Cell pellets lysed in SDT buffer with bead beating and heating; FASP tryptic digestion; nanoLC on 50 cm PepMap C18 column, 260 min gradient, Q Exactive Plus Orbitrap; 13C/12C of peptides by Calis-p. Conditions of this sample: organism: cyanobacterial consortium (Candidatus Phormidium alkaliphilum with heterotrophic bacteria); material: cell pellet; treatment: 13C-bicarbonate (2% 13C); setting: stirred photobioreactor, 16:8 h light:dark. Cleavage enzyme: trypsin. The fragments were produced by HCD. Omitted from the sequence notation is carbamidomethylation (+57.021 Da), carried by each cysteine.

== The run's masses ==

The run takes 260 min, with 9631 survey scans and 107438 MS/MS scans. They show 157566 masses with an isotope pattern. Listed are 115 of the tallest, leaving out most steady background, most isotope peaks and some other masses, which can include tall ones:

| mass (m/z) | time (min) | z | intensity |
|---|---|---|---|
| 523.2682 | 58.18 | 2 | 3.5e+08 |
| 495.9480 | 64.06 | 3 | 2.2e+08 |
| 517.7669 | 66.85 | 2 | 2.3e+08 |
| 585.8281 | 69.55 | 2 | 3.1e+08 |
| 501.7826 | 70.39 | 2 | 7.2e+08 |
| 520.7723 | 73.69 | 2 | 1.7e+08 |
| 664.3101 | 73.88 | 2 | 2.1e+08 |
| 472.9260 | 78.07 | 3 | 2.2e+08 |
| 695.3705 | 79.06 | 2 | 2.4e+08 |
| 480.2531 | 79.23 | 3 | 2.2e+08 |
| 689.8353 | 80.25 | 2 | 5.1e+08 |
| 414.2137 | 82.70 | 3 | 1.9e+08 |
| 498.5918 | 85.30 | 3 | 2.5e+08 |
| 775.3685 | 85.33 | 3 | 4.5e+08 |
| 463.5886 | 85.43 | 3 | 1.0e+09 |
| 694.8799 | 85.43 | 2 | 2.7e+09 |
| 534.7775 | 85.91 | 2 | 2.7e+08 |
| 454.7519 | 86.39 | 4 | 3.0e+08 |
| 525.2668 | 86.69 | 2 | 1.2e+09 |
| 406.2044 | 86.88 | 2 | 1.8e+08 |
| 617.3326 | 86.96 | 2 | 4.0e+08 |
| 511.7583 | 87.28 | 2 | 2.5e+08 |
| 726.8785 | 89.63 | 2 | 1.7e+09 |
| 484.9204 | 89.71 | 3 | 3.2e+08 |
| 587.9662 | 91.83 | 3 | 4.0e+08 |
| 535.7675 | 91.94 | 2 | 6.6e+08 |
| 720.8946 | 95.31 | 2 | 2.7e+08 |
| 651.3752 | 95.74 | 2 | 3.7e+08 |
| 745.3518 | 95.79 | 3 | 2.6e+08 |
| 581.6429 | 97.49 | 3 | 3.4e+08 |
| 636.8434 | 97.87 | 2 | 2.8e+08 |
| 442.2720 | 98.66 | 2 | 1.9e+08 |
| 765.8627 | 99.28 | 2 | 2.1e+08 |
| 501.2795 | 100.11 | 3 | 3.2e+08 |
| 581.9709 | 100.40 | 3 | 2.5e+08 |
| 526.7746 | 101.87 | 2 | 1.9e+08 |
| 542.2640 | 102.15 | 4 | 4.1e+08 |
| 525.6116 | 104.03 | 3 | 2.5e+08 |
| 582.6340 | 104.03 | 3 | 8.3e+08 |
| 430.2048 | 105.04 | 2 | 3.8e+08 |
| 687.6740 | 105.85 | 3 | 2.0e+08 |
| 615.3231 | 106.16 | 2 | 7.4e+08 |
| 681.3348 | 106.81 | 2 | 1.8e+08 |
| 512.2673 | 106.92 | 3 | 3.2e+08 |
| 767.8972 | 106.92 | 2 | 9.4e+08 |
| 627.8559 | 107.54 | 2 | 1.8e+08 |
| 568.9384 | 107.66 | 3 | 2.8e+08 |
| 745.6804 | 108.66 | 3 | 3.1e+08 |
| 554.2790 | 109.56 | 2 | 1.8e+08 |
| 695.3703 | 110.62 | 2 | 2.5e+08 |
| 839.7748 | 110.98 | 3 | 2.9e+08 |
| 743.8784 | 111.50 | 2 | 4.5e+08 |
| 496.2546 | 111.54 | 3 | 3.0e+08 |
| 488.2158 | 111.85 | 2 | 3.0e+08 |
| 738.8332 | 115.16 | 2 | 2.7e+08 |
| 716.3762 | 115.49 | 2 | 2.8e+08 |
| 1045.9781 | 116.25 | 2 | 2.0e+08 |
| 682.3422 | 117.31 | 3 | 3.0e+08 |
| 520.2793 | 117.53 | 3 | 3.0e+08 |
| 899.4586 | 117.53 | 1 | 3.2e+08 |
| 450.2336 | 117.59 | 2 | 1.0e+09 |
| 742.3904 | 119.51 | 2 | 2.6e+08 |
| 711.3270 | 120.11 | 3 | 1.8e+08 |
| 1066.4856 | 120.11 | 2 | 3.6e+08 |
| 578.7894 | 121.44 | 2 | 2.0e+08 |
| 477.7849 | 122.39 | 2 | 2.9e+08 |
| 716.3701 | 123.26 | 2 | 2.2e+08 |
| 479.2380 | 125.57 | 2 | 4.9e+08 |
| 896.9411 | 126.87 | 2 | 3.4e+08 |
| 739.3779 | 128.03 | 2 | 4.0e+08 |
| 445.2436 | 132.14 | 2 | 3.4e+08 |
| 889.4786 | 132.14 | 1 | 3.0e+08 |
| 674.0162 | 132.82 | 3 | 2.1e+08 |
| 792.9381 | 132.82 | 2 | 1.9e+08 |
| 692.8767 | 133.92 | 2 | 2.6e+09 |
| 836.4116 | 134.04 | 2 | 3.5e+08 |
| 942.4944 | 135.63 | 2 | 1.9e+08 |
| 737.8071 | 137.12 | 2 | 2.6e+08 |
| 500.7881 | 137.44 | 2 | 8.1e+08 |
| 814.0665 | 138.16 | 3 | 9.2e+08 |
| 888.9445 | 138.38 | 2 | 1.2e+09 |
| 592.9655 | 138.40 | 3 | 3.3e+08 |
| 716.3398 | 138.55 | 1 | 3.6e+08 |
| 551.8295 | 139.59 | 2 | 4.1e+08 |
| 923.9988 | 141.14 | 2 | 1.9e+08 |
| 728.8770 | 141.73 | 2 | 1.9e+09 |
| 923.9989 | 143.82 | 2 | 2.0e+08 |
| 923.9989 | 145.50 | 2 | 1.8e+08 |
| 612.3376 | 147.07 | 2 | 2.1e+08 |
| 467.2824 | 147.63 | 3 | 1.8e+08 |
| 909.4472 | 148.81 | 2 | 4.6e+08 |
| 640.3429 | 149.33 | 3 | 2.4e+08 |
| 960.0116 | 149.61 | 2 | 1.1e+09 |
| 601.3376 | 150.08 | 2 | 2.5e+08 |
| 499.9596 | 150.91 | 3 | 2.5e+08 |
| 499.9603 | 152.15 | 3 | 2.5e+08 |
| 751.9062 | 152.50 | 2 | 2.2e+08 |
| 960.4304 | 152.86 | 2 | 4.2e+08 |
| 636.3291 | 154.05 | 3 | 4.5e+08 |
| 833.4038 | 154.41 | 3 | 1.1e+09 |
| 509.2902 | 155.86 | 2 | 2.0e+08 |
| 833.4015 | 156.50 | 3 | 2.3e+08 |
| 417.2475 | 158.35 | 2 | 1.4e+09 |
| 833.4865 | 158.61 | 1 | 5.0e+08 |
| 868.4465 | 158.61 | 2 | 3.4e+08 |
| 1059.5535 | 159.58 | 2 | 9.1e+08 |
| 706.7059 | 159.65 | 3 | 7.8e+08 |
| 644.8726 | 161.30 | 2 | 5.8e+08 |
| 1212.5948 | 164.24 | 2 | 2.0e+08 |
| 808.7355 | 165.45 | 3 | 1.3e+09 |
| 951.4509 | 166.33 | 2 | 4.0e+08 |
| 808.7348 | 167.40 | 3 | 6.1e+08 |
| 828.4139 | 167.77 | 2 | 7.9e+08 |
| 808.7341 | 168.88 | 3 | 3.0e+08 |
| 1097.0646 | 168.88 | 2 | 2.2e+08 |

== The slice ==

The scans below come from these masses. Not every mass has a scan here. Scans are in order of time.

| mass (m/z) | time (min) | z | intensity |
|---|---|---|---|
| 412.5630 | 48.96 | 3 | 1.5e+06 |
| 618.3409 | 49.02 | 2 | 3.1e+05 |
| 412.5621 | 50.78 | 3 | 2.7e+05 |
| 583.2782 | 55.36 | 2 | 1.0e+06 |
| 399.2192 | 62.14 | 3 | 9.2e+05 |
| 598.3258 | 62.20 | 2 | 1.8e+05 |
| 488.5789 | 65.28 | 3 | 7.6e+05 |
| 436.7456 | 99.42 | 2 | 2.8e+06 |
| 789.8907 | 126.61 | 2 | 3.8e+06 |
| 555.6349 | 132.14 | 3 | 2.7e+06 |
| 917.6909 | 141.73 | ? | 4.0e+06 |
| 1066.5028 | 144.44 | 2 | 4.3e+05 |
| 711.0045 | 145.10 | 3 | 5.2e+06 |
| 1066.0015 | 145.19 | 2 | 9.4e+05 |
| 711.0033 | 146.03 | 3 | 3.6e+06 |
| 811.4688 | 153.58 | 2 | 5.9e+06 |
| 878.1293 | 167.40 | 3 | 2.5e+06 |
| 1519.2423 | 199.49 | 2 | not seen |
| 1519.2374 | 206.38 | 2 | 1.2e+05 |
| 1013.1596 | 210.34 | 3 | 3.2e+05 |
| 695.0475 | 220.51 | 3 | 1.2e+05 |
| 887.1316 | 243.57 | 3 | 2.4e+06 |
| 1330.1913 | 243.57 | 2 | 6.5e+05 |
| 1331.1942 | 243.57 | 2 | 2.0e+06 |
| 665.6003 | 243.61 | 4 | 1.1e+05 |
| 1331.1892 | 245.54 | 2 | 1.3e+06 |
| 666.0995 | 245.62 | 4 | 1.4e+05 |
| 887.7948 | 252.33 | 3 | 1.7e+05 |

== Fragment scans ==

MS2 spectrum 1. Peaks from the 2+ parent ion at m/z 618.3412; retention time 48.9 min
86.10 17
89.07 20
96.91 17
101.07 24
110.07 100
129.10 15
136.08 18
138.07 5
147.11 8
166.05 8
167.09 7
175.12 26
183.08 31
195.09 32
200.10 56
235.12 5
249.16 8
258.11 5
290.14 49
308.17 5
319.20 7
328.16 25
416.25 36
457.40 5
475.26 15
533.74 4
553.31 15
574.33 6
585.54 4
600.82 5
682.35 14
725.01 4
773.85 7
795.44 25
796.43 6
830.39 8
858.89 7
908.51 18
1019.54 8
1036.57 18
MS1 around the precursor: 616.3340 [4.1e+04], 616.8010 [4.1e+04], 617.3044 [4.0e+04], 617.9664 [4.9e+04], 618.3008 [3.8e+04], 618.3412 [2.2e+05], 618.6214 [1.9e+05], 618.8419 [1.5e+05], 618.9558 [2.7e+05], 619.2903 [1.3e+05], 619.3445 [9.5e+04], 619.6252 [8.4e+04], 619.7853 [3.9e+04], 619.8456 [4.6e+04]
Assignment: AQQLLEHPTAK, 99%
Annotated peaks: 86.10 L/I immonium | 101.07 Q immonium | 110.07 H immonium | 129.10 y1-H2O | 147.11 y1 | 183.08 b2-NH3 | 200.10 b2 | 235.12 HP internal | 319.20 y3 | 328.16 b3 | 416.25 y4 | 553.31 y5 | 682.35 y6 | 795.44 y7 | 908.51 y8 | 1019.54 y9-NH3 | 1036.57 y9

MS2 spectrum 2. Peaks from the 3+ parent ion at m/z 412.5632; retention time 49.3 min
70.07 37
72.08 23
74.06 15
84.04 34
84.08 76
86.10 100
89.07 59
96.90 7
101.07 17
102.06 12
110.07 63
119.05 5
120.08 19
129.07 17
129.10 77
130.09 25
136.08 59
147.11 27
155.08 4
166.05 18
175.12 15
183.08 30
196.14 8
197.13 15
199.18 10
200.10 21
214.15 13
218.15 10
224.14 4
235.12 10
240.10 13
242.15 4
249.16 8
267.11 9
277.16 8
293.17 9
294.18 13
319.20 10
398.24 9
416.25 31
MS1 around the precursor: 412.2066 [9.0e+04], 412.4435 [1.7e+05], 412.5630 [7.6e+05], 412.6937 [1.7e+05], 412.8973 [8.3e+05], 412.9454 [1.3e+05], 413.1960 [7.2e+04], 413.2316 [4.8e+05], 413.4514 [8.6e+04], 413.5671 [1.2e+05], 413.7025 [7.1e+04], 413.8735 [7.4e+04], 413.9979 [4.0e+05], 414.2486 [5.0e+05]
The same neutral mass as scan 1, at another charge and at about the same time. The peaks in common include scan 1's b2, y1, y3 and y4.
Assignment: AQQLLEHPTAK, 99%
Annotated peaks: 70.07 P immonium | 74.06 y1++ | 84.04 E-H2O immonium | 84.08 K-NH3 immonium | 86.10 L/I immonium | 101.07 Q immonium | 102.06 E immonium | 110.07 H immonium | 129.10 y1-H2O | 130.09 y1-NH3 | 147.11 y1 | 183.08 b2-NH3 | 200.10 b2 | 214.15 QL-CO internal | 218.15 y2 | 235.12 HP internal | 242.15 QL internal | 267.11 EH internal | 277.16 y5++ | 319.20 y3 | 398.24 y4-H2O | 416.25 y4

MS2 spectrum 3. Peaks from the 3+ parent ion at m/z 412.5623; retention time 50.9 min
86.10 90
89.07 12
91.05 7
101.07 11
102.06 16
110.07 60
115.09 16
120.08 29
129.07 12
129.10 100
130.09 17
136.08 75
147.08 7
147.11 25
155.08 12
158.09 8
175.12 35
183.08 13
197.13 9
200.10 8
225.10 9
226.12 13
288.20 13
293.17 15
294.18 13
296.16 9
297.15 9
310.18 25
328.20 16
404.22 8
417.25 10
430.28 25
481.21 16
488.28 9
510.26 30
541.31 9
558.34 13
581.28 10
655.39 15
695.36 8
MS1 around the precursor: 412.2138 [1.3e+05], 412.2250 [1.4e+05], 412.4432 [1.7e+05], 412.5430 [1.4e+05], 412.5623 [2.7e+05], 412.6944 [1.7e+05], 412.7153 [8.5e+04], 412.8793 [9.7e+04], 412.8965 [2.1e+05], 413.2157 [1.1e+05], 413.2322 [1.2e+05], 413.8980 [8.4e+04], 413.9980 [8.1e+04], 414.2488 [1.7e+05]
Assignment: HSQAGVPQAIAR at M+1, 90%
Annotated peaks: 86.10 L/I immonium | 101.07 Q immonium | 110.07 H immonium | 158.09 y1-NH3 | 175.12 y1 | 225.10 b2 | 297.15 PQA internal | 328.20 y6++ | 430.28 y4 | 481.21 b5 | 541.31 y5-NH3 | 558.34 y5 | 655.39 y6

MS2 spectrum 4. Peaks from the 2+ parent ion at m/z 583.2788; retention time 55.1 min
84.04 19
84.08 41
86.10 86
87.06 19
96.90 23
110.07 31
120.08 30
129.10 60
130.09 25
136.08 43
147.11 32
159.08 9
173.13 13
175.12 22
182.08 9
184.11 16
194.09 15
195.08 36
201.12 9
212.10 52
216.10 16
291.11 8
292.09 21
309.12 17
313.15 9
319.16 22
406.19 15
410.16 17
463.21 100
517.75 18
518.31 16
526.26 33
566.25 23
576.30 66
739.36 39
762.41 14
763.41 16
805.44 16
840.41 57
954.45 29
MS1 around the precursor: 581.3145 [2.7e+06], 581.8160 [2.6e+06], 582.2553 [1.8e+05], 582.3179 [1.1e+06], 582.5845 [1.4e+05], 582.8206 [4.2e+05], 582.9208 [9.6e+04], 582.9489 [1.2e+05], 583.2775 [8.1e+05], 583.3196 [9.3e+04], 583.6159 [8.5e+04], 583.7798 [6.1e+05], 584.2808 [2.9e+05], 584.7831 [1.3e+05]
Assignment: NPNTYLGSGDK, 99%
Annotated peaks: 84.08 K-NH3 immonium | 86.10 L/I immonium | 87.06 a1 | 129.10 y1-H2O | 130.09 y1-NH3 | 136.08 Y immonium | 147.11 y1 | 184.11 a2 | 194.09 b2-H2O | 195.08 b2-NH3 | 212.10 b2 | 216.10 NT internal | 309.12 b3-NH3 | 313.15 PNT internal | 319.16 y3 | 406.19 y4 | 410.16 b4-NH3 | 463.21 y5 | 526.26 y10++ | 576.30 y6 | 739.36 y7 | 840.41 y8 | 954.45 y9

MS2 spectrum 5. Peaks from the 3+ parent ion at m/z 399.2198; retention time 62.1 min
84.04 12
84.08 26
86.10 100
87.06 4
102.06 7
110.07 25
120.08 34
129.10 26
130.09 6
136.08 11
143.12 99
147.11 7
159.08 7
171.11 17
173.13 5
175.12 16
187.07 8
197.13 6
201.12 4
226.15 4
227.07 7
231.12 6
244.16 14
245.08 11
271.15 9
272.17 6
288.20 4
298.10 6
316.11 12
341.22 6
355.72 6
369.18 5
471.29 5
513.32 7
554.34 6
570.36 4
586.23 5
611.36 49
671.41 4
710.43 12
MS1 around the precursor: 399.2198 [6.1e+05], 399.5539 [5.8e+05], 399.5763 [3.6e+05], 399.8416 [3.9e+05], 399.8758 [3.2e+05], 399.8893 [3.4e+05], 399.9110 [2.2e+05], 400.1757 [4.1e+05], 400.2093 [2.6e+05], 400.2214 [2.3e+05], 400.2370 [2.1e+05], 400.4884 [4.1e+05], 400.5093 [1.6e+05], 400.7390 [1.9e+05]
Assignment: GLEDAVGGRPPK, 99%
Annotated peaks: 84.04 E-H2O immonium | 84.08 K-NH3 immonium | 86.10 L/I immonium | 102.06 E immonium | 129.10 y1-H2O | 130.09 y1-NH3 | 143.12 a2 | 147.11 y1 | 159.08 DA-CO internal | 171.11 b2 | 187.07 DA internal | 226.15 y2-H2O | 227.07 ED-H2O internal | 244.16 y2 | 245.08 ED internal | 271.15 GGR internal | 298.10 EDA-H2O internal | 316.11 EDA internal | 341.22 y3 | 355.72 y7++ | 554.34 y5 | 611.36 y6 | 710.43 y7

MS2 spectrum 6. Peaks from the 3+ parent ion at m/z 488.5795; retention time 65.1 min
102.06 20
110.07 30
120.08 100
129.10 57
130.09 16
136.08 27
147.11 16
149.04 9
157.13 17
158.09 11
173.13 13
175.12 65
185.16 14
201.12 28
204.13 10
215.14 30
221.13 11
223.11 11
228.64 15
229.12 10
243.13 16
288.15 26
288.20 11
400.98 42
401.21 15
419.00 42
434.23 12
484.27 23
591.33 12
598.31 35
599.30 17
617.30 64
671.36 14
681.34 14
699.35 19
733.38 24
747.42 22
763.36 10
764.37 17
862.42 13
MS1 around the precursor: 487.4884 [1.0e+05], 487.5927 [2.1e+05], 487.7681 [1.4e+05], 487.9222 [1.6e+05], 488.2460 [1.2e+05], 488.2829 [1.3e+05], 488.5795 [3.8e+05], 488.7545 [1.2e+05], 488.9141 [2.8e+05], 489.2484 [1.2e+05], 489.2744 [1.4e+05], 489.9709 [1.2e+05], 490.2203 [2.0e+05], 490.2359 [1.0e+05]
Assignment: RMPVNTFEAQNR at M+1, 99%
Annotated peaks: 102.06 E immonium | 120.08 F immonium | 158.09 y1-NH3 | 175.12 y1 | 288.15 b2 | 484.27 b4 | 598.31 b5 | 617.30 y5 | 681.34 b6-H2O | 699.35 b6 | 764.37 y6

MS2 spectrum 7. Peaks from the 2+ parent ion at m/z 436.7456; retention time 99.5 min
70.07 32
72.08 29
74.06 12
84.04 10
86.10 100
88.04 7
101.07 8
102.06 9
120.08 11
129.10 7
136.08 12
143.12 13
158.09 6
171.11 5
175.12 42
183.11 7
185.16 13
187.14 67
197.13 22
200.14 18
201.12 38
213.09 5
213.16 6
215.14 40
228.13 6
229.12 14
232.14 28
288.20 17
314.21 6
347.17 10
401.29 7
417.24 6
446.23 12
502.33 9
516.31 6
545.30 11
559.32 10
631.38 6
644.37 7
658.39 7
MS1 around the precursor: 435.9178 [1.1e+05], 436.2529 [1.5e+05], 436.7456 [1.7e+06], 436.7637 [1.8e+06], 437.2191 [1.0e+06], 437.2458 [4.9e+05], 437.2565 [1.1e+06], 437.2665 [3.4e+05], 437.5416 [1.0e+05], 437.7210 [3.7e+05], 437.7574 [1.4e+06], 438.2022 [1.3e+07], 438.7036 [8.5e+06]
Assignment: DLVQEIR, 80%; or another sequence or form, 20%
Annotated peaks: 72.08 V immonium | 84.04 E-H2O immonium | 86.10 L/I immonium | 88.04 a1 | 101.07 Q immonium | 102.06 E immonium | 158.09 y1-NH3 | 175.12 y1 | 185.16 LV-CO internal | 200.14 VQ-CO internal | 201.12 a2 | 213.16 LV internal | 228.13 VQ internal | 229.12 b2 | 288.20 y2 | 417.24 y3 | 545.30 y4 | 644.37 y5

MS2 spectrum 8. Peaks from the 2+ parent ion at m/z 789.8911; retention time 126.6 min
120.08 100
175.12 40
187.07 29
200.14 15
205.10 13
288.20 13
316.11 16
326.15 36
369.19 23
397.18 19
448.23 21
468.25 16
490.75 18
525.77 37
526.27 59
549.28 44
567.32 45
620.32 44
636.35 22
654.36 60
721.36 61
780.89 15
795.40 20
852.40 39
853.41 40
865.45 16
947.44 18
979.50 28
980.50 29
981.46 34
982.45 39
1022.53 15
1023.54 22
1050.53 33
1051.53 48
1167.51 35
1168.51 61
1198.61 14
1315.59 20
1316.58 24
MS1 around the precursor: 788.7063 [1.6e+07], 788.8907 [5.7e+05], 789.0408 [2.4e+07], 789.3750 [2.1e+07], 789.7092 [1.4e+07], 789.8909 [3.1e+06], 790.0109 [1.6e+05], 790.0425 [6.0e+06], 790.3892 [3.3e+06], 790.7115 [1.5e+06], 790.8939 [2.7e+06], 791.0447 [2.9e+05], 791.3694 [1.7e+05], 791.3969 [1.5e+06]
Assignment: QVGEGEAIFGTVTDR, 60%; or another sequence or form, 40%
Annotated peaks: 120.08 F immonium | 175.12 y1 | 200.14 a2 | 780.89 parent-H2O++ | 795.40 y7 | 979.50 y9 | 980.50 y9 isotope
Probably mixed in: RPDVVSPGGNAFGEEMTATCLR, 3+, precursor 788.71. Ions: 288.20 y2 | 369.19 b3 | 448.23 y3 | 468.25 b4 | 549.28 y4 | 567.32 b5 | 620.32 y5 | 654.36 b6 | 721.36 y6 | 852.40 y7 | 865.45 b9 | 1050.53 b11 | 1167.51 y10

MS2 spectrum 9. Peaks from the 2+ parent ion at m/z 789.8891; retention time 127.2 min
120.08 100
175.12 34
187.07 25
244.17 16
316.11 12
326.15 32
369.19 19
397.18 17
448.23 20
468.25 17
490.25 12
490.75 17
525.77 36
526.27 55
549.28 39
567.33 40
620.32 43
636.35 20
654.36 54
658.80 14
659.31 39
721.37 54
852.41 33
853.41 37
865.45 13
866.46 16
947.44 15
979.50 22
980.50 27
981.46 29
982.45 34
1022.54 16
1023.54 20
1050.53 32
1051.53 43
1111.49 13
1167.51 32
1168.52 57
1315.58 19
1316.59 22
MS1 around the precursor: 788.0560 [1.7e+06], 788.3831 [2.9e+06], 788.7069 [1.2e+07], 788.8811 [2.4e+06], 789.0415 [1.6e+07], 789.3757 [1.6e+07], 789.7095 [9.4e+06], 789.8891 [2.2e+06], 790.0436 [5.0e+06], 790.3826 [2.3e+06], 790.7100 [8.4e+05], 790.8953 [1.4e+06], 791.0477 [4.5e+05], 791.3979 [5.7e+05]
Assignment: QVGEGEAIFGTVTDR, 60%; or another sequence or form, 40%
Annotated peaks: 120.08 F immonium | 175.12 y1 | 490.25 y4
Probably mixed in: RPDVVSPGGNAFGEEMTATCLR, 3+, precursor 788.71. Ions: 369.19 b3 | 448.23 y3 | 468.25 b4 | 549.28 y4 | 567.33 b5 | 620.32 y5 | 654.36 b6 | 721.37 y6 | 852.41 y7 | 865.45 b9 | 979.50 b10 | 1050.53 b11 | 1167.51 y10

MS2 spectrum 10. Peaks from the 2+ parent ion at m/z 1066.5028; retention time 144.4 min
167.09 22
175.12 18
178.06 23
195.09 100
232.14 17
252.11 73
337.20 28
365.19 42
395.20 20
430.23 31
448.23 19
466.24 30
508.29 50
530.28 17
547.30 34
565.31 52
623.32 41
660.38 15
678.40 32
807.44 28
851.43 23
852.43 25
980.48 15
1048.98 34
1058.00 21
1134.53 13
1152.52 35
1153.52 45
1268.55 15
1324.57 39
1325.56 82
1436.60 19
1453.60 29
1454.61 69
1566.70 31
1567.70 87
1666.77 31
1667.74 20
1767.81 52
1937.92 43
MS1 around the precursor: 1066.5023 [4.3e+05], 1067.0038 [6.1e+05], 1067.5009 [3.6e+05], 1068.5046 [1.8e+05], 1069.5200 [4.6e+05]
Assignment: GHGLTVLEGDGEDIDDLYGR at M+1, 99%
Annotated peaks: 167.09 a2 | 175.12 y1 | 195.09 b2 | 232.14 y2 | 252.11 b3 | 337.20 a4 | 365.19 b4 | 395.20 y3 | 448.23 b5-H2O | 466.24 b5 | 508.29 y4 | 547.30 b6-H2O | 565.31 b6 | 623.32 y5 | 660.38 b7-H2O | 678.40 b7 | 807.44 b8 | 851.43 y7 | 852.43 y7 isotope | 1152.52 y10 | 1153.52 y10 isotope | 1324.57 y12 | 1325.56 y12 isotope | 1453.60 y13 | 1454.61 y13 isotope | 1566.70 y14 | 1567.70 y14 isotope

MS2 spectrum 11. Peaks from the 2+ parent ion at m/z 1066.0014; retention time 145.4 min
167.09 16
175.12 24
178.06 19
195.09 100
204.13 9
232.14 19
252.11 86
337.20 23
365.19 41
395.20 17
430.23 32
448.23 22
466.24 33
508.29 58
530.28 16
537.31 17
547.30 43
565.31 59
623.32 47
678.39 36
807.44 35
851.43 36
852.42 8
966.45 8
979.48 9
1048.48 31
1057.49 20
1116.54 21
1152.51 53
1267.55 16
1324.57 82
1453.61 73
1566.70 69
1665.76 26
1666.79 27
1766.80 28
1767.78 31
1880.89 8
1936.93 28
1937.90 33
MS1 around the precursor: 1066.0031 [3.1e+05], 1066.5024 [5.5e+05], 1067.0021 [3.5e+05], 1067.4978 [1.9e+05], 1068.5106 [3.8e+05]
Assignment: GHGLTVLEGDGEDIDDLYGR, 99%
Annotated peaks: 167.09 a2 | 175.12 y1 | 195.09 b2 | 232.14 y2 | 252.11 b3 | 337.20 a4 | 365.19 b4 | 395.20 y3 | 448.23 b5-H2O | 466.24 b5 | 508.29 y4 | 537.31 a6 | 547.30 b6-H2O | 565.31 b6 | 623.32 y5 | 678.39 b7 | 807.44 b8 | 851.43 y7 | 966.45 y8 | 979.48 b10 | 1057.49 parent-NH3++ | 1152.51 y10 | 1267.55 y11 | 1324.57 y12 | 1453.61 y13 | 1566.70 y14 | 1665.76 y15 | 1766.80 y16 | 1936.93 y18

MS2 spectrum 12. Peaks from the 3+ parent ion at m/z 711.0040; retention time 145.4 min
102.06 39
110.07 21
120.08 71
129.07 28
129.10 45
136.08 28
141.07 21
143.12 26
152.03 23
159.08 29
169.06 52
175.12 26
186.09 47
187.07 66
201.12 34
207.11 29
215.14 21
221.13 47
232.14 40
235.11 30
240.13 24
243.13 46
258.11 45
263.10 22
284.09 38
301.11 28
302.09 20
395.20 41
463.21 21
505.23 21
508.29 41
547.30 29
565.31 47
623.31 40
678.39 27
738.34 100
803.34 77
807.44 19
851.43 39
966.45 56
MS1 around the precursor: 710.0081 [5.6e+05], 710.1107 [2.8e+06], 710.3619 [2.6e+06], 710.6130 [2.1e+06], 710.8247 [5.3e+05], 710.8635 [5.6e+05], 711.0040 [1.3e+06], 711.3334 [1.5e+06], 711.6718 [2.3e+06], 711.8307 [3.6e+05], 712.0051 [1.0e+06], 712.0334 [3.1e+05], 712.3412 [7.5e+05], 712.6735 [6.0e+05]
The same neutral mass as scan 11, at another charge and at about the same time. Recurring here: scan 11's b8, y1, y2, y3, y4, y5, y7 and y8.
Assignment: GHGLTVLEGDGEDIDDLYGR, 99%
Annotated peaks: 102.06 E immonium | 110.07 H immonium | 136.08 Y immonium | 159.08 EG-CO internal | 169.06 EG-H2O internal | 175.12 y1 | 187.07 EG internal | 201.12 TV internal | 215.14 LT internal | 232.14 y2 | 243.13 LE internal | 395.20 y3 | 508.29 y4 | 547.30 b6-H2O | 565.31 b6 | 623.31 y5 | 678.39 b7 | 738.34 y6 | 807.44 b8 | 851.43 y7 | 966.45 y8

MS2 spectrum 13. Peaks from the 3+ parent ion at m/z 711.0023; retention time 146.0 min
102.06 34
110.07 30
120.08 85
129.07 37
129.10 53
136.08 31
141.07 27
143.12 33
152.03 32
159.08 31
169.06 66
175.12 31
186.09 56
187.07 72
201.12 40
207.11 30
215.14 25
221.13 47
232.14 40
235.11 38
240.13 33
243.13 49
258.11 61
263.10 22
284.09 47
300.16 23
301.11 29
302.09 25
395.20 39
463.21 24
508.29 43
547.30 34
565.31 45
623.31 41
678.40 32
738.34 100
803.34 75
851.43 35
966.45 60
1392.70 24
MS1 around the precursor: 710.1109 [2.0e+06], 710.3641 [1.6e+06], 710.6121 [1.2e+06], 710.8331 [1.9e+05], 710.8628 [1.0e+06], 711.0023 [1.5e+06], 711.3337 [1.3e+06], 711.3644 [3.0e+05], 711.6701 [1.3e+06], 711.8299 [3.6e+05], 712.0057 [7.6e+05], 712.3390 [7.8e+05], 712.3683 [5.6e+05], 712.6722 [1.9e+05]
Same neutral mass as scan 11, at another charge. The peaks in common include scan 11's b7, y1, y2, y3, y4, y5, y7 and y8.
Assignment: GHGLTVLEGDGEDIDDLYGR, 99%
Annotated peaks: 102.06 E immonium | 110.07 H immonium | 136.08 Y immonium | 175.12 y1 | 232.14 y2 | 300.16 LEG internal | 395.20 y3 | 508.29 y4 | 547.30 b6-H2O | 565.31 b6 | 623.31 y5 | 678.40 b7 | 738.34 y6 | 851.43 y7 | 966.45 y8

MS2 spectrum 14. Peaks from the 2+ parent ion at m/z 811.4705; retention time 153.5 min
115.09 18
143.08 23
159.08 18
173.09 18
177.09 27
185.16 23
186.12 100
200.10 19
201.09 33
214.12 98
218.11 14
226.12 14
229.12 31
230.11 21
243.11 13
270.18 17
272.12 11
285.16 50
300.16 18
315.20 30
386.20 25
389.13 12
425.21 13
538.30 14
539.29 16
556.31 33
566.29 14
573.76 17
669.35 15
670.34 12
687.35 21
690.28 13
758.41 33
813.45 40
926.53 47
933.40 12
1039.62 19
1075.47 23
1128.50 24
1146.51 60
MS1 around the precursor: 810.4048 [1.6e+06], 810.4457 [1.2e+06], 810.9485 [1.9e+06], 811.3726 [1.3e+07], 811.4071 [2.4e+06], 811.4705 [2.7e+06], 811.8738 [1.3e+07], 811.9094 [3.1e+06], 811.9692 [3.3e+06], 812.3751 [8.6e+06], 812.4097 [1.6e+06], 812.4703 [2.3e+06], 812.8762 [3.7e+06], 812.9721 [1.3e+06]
Assignment: LVGANQIIGVDLNPAK, 90%
Annotated peaks: 185.16 a2 | 270.18 b3 | 315.20 y3 | 566.29 b6-NH3 | 813.45 y8 | 926.53 y9 | 1039.62 y10

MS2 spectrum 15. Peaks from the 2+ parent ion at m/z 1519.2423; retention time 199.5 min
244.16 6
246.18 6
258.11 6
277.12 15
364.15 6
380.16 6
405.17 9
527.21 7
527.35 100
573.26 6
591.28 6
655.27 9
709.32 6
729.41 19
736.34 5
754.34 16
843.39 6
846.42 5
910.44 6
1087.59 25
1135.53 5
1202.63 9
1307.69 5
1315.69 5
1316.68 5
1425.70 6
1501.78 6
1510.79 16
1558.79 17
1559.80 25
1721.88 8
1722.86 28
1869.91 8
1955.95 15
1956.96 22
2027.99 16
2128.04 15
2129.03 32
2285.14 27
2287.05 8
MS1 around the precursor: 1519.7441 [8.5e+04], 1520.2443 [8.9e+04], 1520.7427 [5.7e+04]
Assignment: unassigned

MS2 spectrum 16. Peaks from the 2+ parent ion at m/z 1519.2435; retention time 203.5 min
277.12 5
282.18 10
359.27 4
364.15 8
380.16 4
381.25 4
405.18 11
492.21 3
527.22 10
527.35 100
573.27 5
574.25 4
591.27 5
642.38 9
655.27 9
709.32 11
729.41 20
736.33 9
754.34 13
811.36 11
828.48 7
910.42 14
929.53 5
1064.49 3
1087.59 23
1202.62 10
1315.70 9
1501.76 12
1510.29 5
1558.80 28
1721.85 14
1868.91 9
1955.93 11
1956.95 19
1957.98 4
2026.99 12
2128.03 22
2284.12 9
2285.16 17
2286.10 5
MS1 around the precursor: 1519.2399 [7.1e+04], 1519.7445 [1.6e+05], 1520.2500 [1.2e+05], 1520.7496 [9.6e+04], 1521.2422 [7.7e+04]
Assignment: no peptide assigned

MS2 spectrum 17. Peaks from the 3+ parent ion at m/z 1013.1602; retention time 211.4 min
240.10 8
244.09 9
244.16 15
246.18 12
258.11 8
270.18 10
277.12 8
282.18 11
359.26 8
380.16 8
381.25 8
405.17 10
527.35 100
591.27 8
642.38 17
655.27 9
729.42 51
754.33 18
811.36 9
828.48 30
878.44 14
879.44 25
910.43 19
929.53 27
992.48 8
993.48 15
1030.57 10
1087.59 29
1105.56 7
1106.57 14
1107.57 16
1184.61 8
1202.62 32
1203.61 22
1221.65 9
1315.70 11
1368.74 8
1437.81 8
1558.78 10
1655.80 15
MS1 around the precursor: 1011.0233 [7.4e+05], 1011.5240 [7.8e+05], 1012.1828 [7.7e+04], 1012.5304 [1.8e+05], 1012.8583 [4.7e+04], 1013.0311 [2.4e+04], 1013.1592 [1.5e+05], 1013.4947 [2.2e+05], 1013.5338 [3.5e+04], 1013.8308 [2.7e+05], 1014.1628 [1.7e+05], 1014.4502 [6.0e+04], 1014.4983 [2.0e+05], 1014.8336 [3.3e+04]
Assignment: no confident match

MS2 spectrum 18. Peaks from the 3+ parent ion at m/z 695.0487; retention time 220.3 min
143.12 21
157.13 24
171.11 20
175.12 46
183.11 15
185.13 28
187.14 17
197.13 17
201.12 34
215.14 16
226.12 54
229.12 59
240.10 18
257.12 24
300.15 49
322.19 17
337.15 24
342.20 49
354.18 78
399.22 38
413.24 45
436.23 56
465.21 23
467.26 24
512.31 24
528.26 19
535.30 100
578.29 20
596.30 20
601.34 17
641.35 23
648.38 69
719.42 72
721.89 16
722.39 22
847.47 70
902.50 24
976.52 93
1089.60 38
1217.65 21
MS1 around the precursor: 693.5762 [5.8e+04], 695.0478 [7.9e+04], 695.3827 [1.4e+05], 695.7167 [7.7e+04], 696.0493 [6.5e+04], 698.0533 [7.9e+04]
Assignment: no confident match

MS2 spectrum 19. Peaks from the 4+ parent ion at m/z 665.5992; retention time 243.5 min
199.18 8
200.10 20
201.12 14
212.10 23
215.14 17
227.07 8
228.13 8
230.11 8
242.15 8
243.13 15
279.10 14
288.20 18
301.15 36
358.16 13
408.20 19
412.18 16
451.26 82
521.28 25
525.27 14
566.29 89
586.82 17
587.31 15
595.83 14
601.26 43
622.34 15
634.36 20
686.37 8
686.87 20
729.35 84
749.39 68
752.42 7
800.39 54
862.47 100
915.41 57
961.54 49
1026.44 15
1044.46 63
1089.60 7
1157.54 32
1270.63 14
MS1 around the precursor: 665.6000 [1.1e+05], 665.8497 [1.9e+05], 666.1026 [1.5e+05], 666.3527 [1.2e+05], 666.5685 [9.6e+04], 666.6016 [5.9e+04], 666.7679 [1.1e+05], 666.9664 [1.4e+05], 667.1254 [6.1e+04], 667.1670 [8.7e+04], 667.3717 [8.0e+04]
Assignment: NGVHIIDLVQTAQLLEDAYDYLR, 99%
Annotated peaks: 200.10 AQ internal | 212.10 QT-H2O internal | 215.14 LE-CO internal | 228.13 VQ internal | 230.11 QT internal | 242.15 QL internal | 243.13 LE internal | 279.10 YD internal | 288.20 y2 | 301.15 QTA internal | 358.16 LED internal | 408.20 b4 | 451.26 y3 | 521.28 b5 | 566.29 y4 | 586.82 b11-H2O++ | 587.31 b11-NH3++ | 595.83 b11++ | 622.34 b12-H2O++ | 634.36 b6 | 686.37 b13-H2O++ | 729.35 y5 | 749.39 b7 | 800.39 y6 | 862.47 b8 | 915.41 y7 | 961.54 b9 | 1026.44 y8-H2O | 1044.46 y8 | 1089.60 b10 | 1157.54 y9 | 1270.63 y10

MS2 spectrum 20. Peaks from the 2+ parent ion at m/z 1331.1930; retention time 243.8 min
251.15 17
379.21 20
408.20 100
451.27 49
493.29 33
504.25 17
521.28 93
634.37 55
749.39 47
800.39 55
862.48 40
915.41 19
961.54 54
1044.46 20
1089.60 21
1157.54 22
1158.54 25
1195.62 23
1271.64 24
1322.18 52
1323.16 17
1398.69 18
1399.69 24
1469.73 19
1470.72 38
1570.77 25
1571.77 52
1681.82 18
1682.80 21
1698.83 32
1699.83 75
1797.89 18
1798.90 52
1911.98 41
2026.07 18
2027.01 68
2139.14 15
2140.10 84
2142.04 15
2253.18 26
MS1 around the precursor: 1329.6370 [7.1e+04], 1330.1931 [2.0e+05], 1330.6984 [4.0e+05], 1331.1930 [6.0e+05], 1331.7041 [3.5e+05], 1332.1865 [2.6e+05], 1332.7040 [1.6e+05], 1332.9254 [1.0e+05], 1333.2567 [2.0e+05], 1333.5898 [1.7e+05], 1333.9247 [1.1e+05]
Assignment: NGVHIIDLVQTAQ[+0.9840]LLEDAYDYLR at M+1, 55%; or NGVHIIDLVQ[+0.9840]TAQLLEDAYDYLR at M+1, 20%; or NGVHIIDLVQTAQLLEDAYDYLR at M+2, 15%
A deamidated peptide is hard to tell from a heavier isotope of the unmodified one.
Annotated peaks, assuming the first: 251.15 HI internal | 408.20 b4 | 451.27 y3 | 493.29 a5 | 504.25 b5-NH3 | 521.28 b5 | 634.37 b6 | 749.39 b7 | 800.39 y6 | 862.48 b8 | 915.41 y7 | 961.54 b9 | 1044.46 y8 | 1089.60 b10 | 1157.54 y9 | 1158.54 y9 isotope | 1195.62 y20++ | 1322.18 parent-NH3++ | 1399.69 y11 | 1470.72 y12 | 1571.77 y13 | 1681.82 y14-H2O | 1682.80 y14-NH3 | 1699.83 y14 | 1798.90 y15 | 1911.98 y16 | 2027.01 y17 | 2140.10 y18 | 2253.18 y19

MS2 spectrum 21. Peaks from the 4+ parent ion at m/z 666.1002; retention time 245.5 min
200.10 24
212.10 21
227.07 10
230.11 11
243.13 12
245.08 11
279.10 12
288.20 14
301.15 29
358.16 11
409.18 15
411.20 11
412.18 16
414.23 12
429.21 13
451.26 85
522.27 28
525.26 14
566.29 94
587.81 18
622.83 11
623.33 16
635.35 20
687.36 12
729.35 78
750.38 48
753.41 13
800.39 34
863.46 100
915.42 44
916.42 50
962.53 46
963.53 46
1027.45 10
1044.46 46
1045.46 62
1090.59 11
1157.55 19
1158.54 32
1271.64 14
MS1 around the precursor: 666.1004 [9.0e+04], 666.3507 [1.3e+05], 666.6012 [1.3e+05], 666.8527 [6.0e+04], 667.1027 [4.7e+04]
Assignment: N[+0.9840]GVHIIDLVQTAQLLEDAYDYLR at M+1, 90%
Annotated peaks: 200.10 AQ internal | 212.10 QT-H2O internal | 227.07 ED-H2O internal | 230.11 QT internal | 243.13 LE internal | 245.08 ED internal | 279.10 YD internal | 288.20 y2 | 301.15 QTA internal | 358.16 LED internal | 409.18 b4 | 414.23 TAQL internal | 429.21 QTAQ internal | 451.26 y3 | 522.27 b5 | 566.29 y4 | 622.83 b12-H2O++ | 623.33 b12-H2O++ isotope | 635.35 b6 | 729.35 y5 | 750.38 b7 | 800.39 y6 | 863.46 b8 | 915.42 y7 | 916.42 y7 isotope | 962.53 b9 | 963.53 b9 isotope | 1044.46 y8 | 1045.46 y8 isotope | 1090.59 b10 | 1157.55 y9

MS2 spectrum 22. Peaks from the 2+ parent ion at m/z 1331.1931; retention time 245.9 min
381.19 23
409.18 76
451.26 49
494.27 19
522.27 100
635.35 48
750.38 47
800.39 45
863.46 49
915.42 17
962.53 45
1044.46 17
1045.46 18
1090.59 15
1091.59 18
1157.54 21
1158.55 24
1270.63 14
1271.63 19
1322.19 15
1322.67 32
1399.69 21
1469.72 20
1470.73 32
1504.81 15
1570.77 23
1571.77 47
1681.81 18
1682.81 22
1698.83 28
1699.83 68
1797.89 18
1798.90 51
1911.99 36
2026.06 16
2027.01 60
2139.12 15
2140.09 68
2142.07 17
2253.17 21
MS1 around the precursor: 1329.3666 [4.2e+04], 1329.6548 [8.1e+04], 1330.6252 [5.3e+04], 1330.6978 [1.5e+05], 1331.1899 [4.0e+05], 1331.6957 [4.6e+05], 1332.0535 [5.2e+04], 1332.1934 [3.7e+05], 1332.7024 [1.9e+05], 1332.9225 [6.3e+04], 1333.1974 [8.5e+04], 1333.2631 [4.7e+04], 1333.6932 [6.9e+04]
Assignment: N[+0.9840]GVHIIDLVQTAQLLEDAYDYLR at M+1, 90%
Annotated peaks: 381.19 a4 | 409.18 b4 | 451.26 y3 | 494.27 a5 | 522.27 b5 | 635.35 b6 | 750.38 b7 | 800.39 y6 | 863.46 b8 | 915.42 y7 | 962.53 b9 | 1044.46 y8 | 1045.46 y8 isotope | 1090.59 b10 | 1091.59 b10 isotope | 1157.54 y9 | 1158.55 y9 isotope | 1270.63 y10 | 1271.63 y10 isotope | 1469.72 y12 | 1470.73 y12 isotope | 1570.77 y13 | 1571.77 y13 isotope | 1681.81 y14-NH3 | 1682.81 y14-NH3 isotope | 1698.83 y14 | 1699.83 y14 isotope | 1797.89 y15 | 1798.90 y15 isotope

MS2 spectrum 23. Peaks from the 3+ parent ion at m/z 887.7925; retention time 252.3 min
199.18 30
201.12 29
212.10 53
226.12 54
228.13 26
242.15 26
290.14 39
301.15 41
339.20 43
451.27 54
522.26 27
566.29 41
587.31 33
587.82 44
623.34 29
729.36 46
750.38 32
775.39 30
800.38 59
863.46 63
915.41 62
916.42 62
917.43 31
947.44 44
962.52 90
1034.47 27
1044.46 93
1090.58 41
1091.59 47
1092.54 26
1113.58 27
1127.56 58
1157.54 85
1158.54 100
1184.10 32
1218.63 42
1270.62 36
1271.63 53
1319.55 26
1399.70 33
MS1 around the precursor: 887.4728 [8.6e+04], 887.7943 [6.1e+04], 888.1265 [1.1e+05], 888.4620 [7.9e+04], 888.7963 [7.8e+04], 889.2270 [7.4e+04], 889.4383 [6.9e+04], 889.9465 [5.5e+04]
Assignment: N[+0.9840]GVHIIDLVQTAQLLEDAYDYLR at M+1, 90%
Annotated peaks: 228.13 VQ internal | 242.15 QL internal | 301.15 QTA internal | 451.27 y3 | 522.26 b5 | 566.29 y4 | 587.31 b11-H2O++ | 623.34 b12-NH3++ | 729.36 y5 | 750.38 b7 | 800.38 y6 | 863.46 b8 | 915.41 y7 | 916.42 y7 isotope | 962.52 b9 | 1044.46 y8 | 1090.58 b10 | 1091.59 b10 isotope | 1157.54 y9 | 1158.54 y9 isotope | 1270.62 y10 | 1271.63 y10 isotope

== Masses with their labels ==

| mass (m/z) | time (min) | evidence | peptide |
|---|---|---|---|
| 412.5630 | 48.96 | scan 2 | AQQLLEHPTAK |
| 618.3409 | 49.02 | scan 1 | AQQLLEHPTAK |
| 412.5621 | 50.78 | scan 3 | HSQAGVPQAIAR at M+1 |
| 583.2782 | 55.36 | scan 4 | NPNTYLGSGDK |
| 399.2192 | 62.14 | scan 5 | GLEDAVGGRPPK |
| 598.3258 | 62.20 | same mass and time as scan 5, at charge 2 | GLEDAVGGRPPK |
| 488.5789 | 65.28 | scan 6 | RMPVNTFEAQNR at M+1 |
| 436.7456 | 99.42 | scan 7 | DLVQEIR (uncertain) |
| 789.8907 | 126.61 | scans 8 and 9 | QVGEGEAIFGTVTDR (uncertain) |
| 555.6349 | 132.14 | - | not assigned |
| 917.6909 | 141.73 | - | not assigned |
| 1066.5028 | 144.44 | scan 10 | GHGLTVLEGDGEDIDDLYGR at M+1 |
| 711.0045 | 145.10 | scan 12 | GHGLTVLEGDGEDIDDLYGR |
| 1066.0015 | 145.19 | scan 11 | GHGLTVLEGDGEDIDDLYGR |
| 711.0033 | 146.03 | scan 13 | GHGLTVLEGDGEDIDDLYGR |
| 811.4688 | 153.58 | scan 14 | LVGANQIIGVDLNPAK |
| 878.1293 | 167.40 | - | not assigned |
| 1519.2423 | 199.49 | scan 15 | not assigned |
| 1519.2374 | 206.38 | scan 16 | not assigned |
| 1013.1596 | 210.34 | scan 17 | not assigned |
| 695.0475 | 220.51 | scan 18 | not assigned |
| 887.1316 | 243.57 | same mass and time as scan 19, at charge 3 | NGVHIIDLVQTAQLLEDAYDYLR |
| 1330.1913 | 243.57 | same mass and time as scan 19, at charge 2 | NGVHIIDLVQTAQLLEDAYDYLR |
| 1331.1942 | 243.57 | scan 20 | NGVHIIDLVQTAQ[+0.9840]LLEDAYDYLR at M+1 (uncertain) |
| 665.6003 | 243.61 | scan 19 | NGVHIIDLVQTAQLLEDAYDYLR |
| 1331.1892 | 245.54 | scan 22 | N[+0.9840]GVHIIDLVQTAQLLEDAYDYLR at M+1 |
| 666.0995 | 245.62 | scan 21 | N[+0.9840]GVHIIDLVQTAQLLEDAYDYLR at M+1 |
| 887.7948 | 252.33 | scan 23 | N[+0.9840]GVHIIDLVQTAQLLEDAYDYLR at M+1 |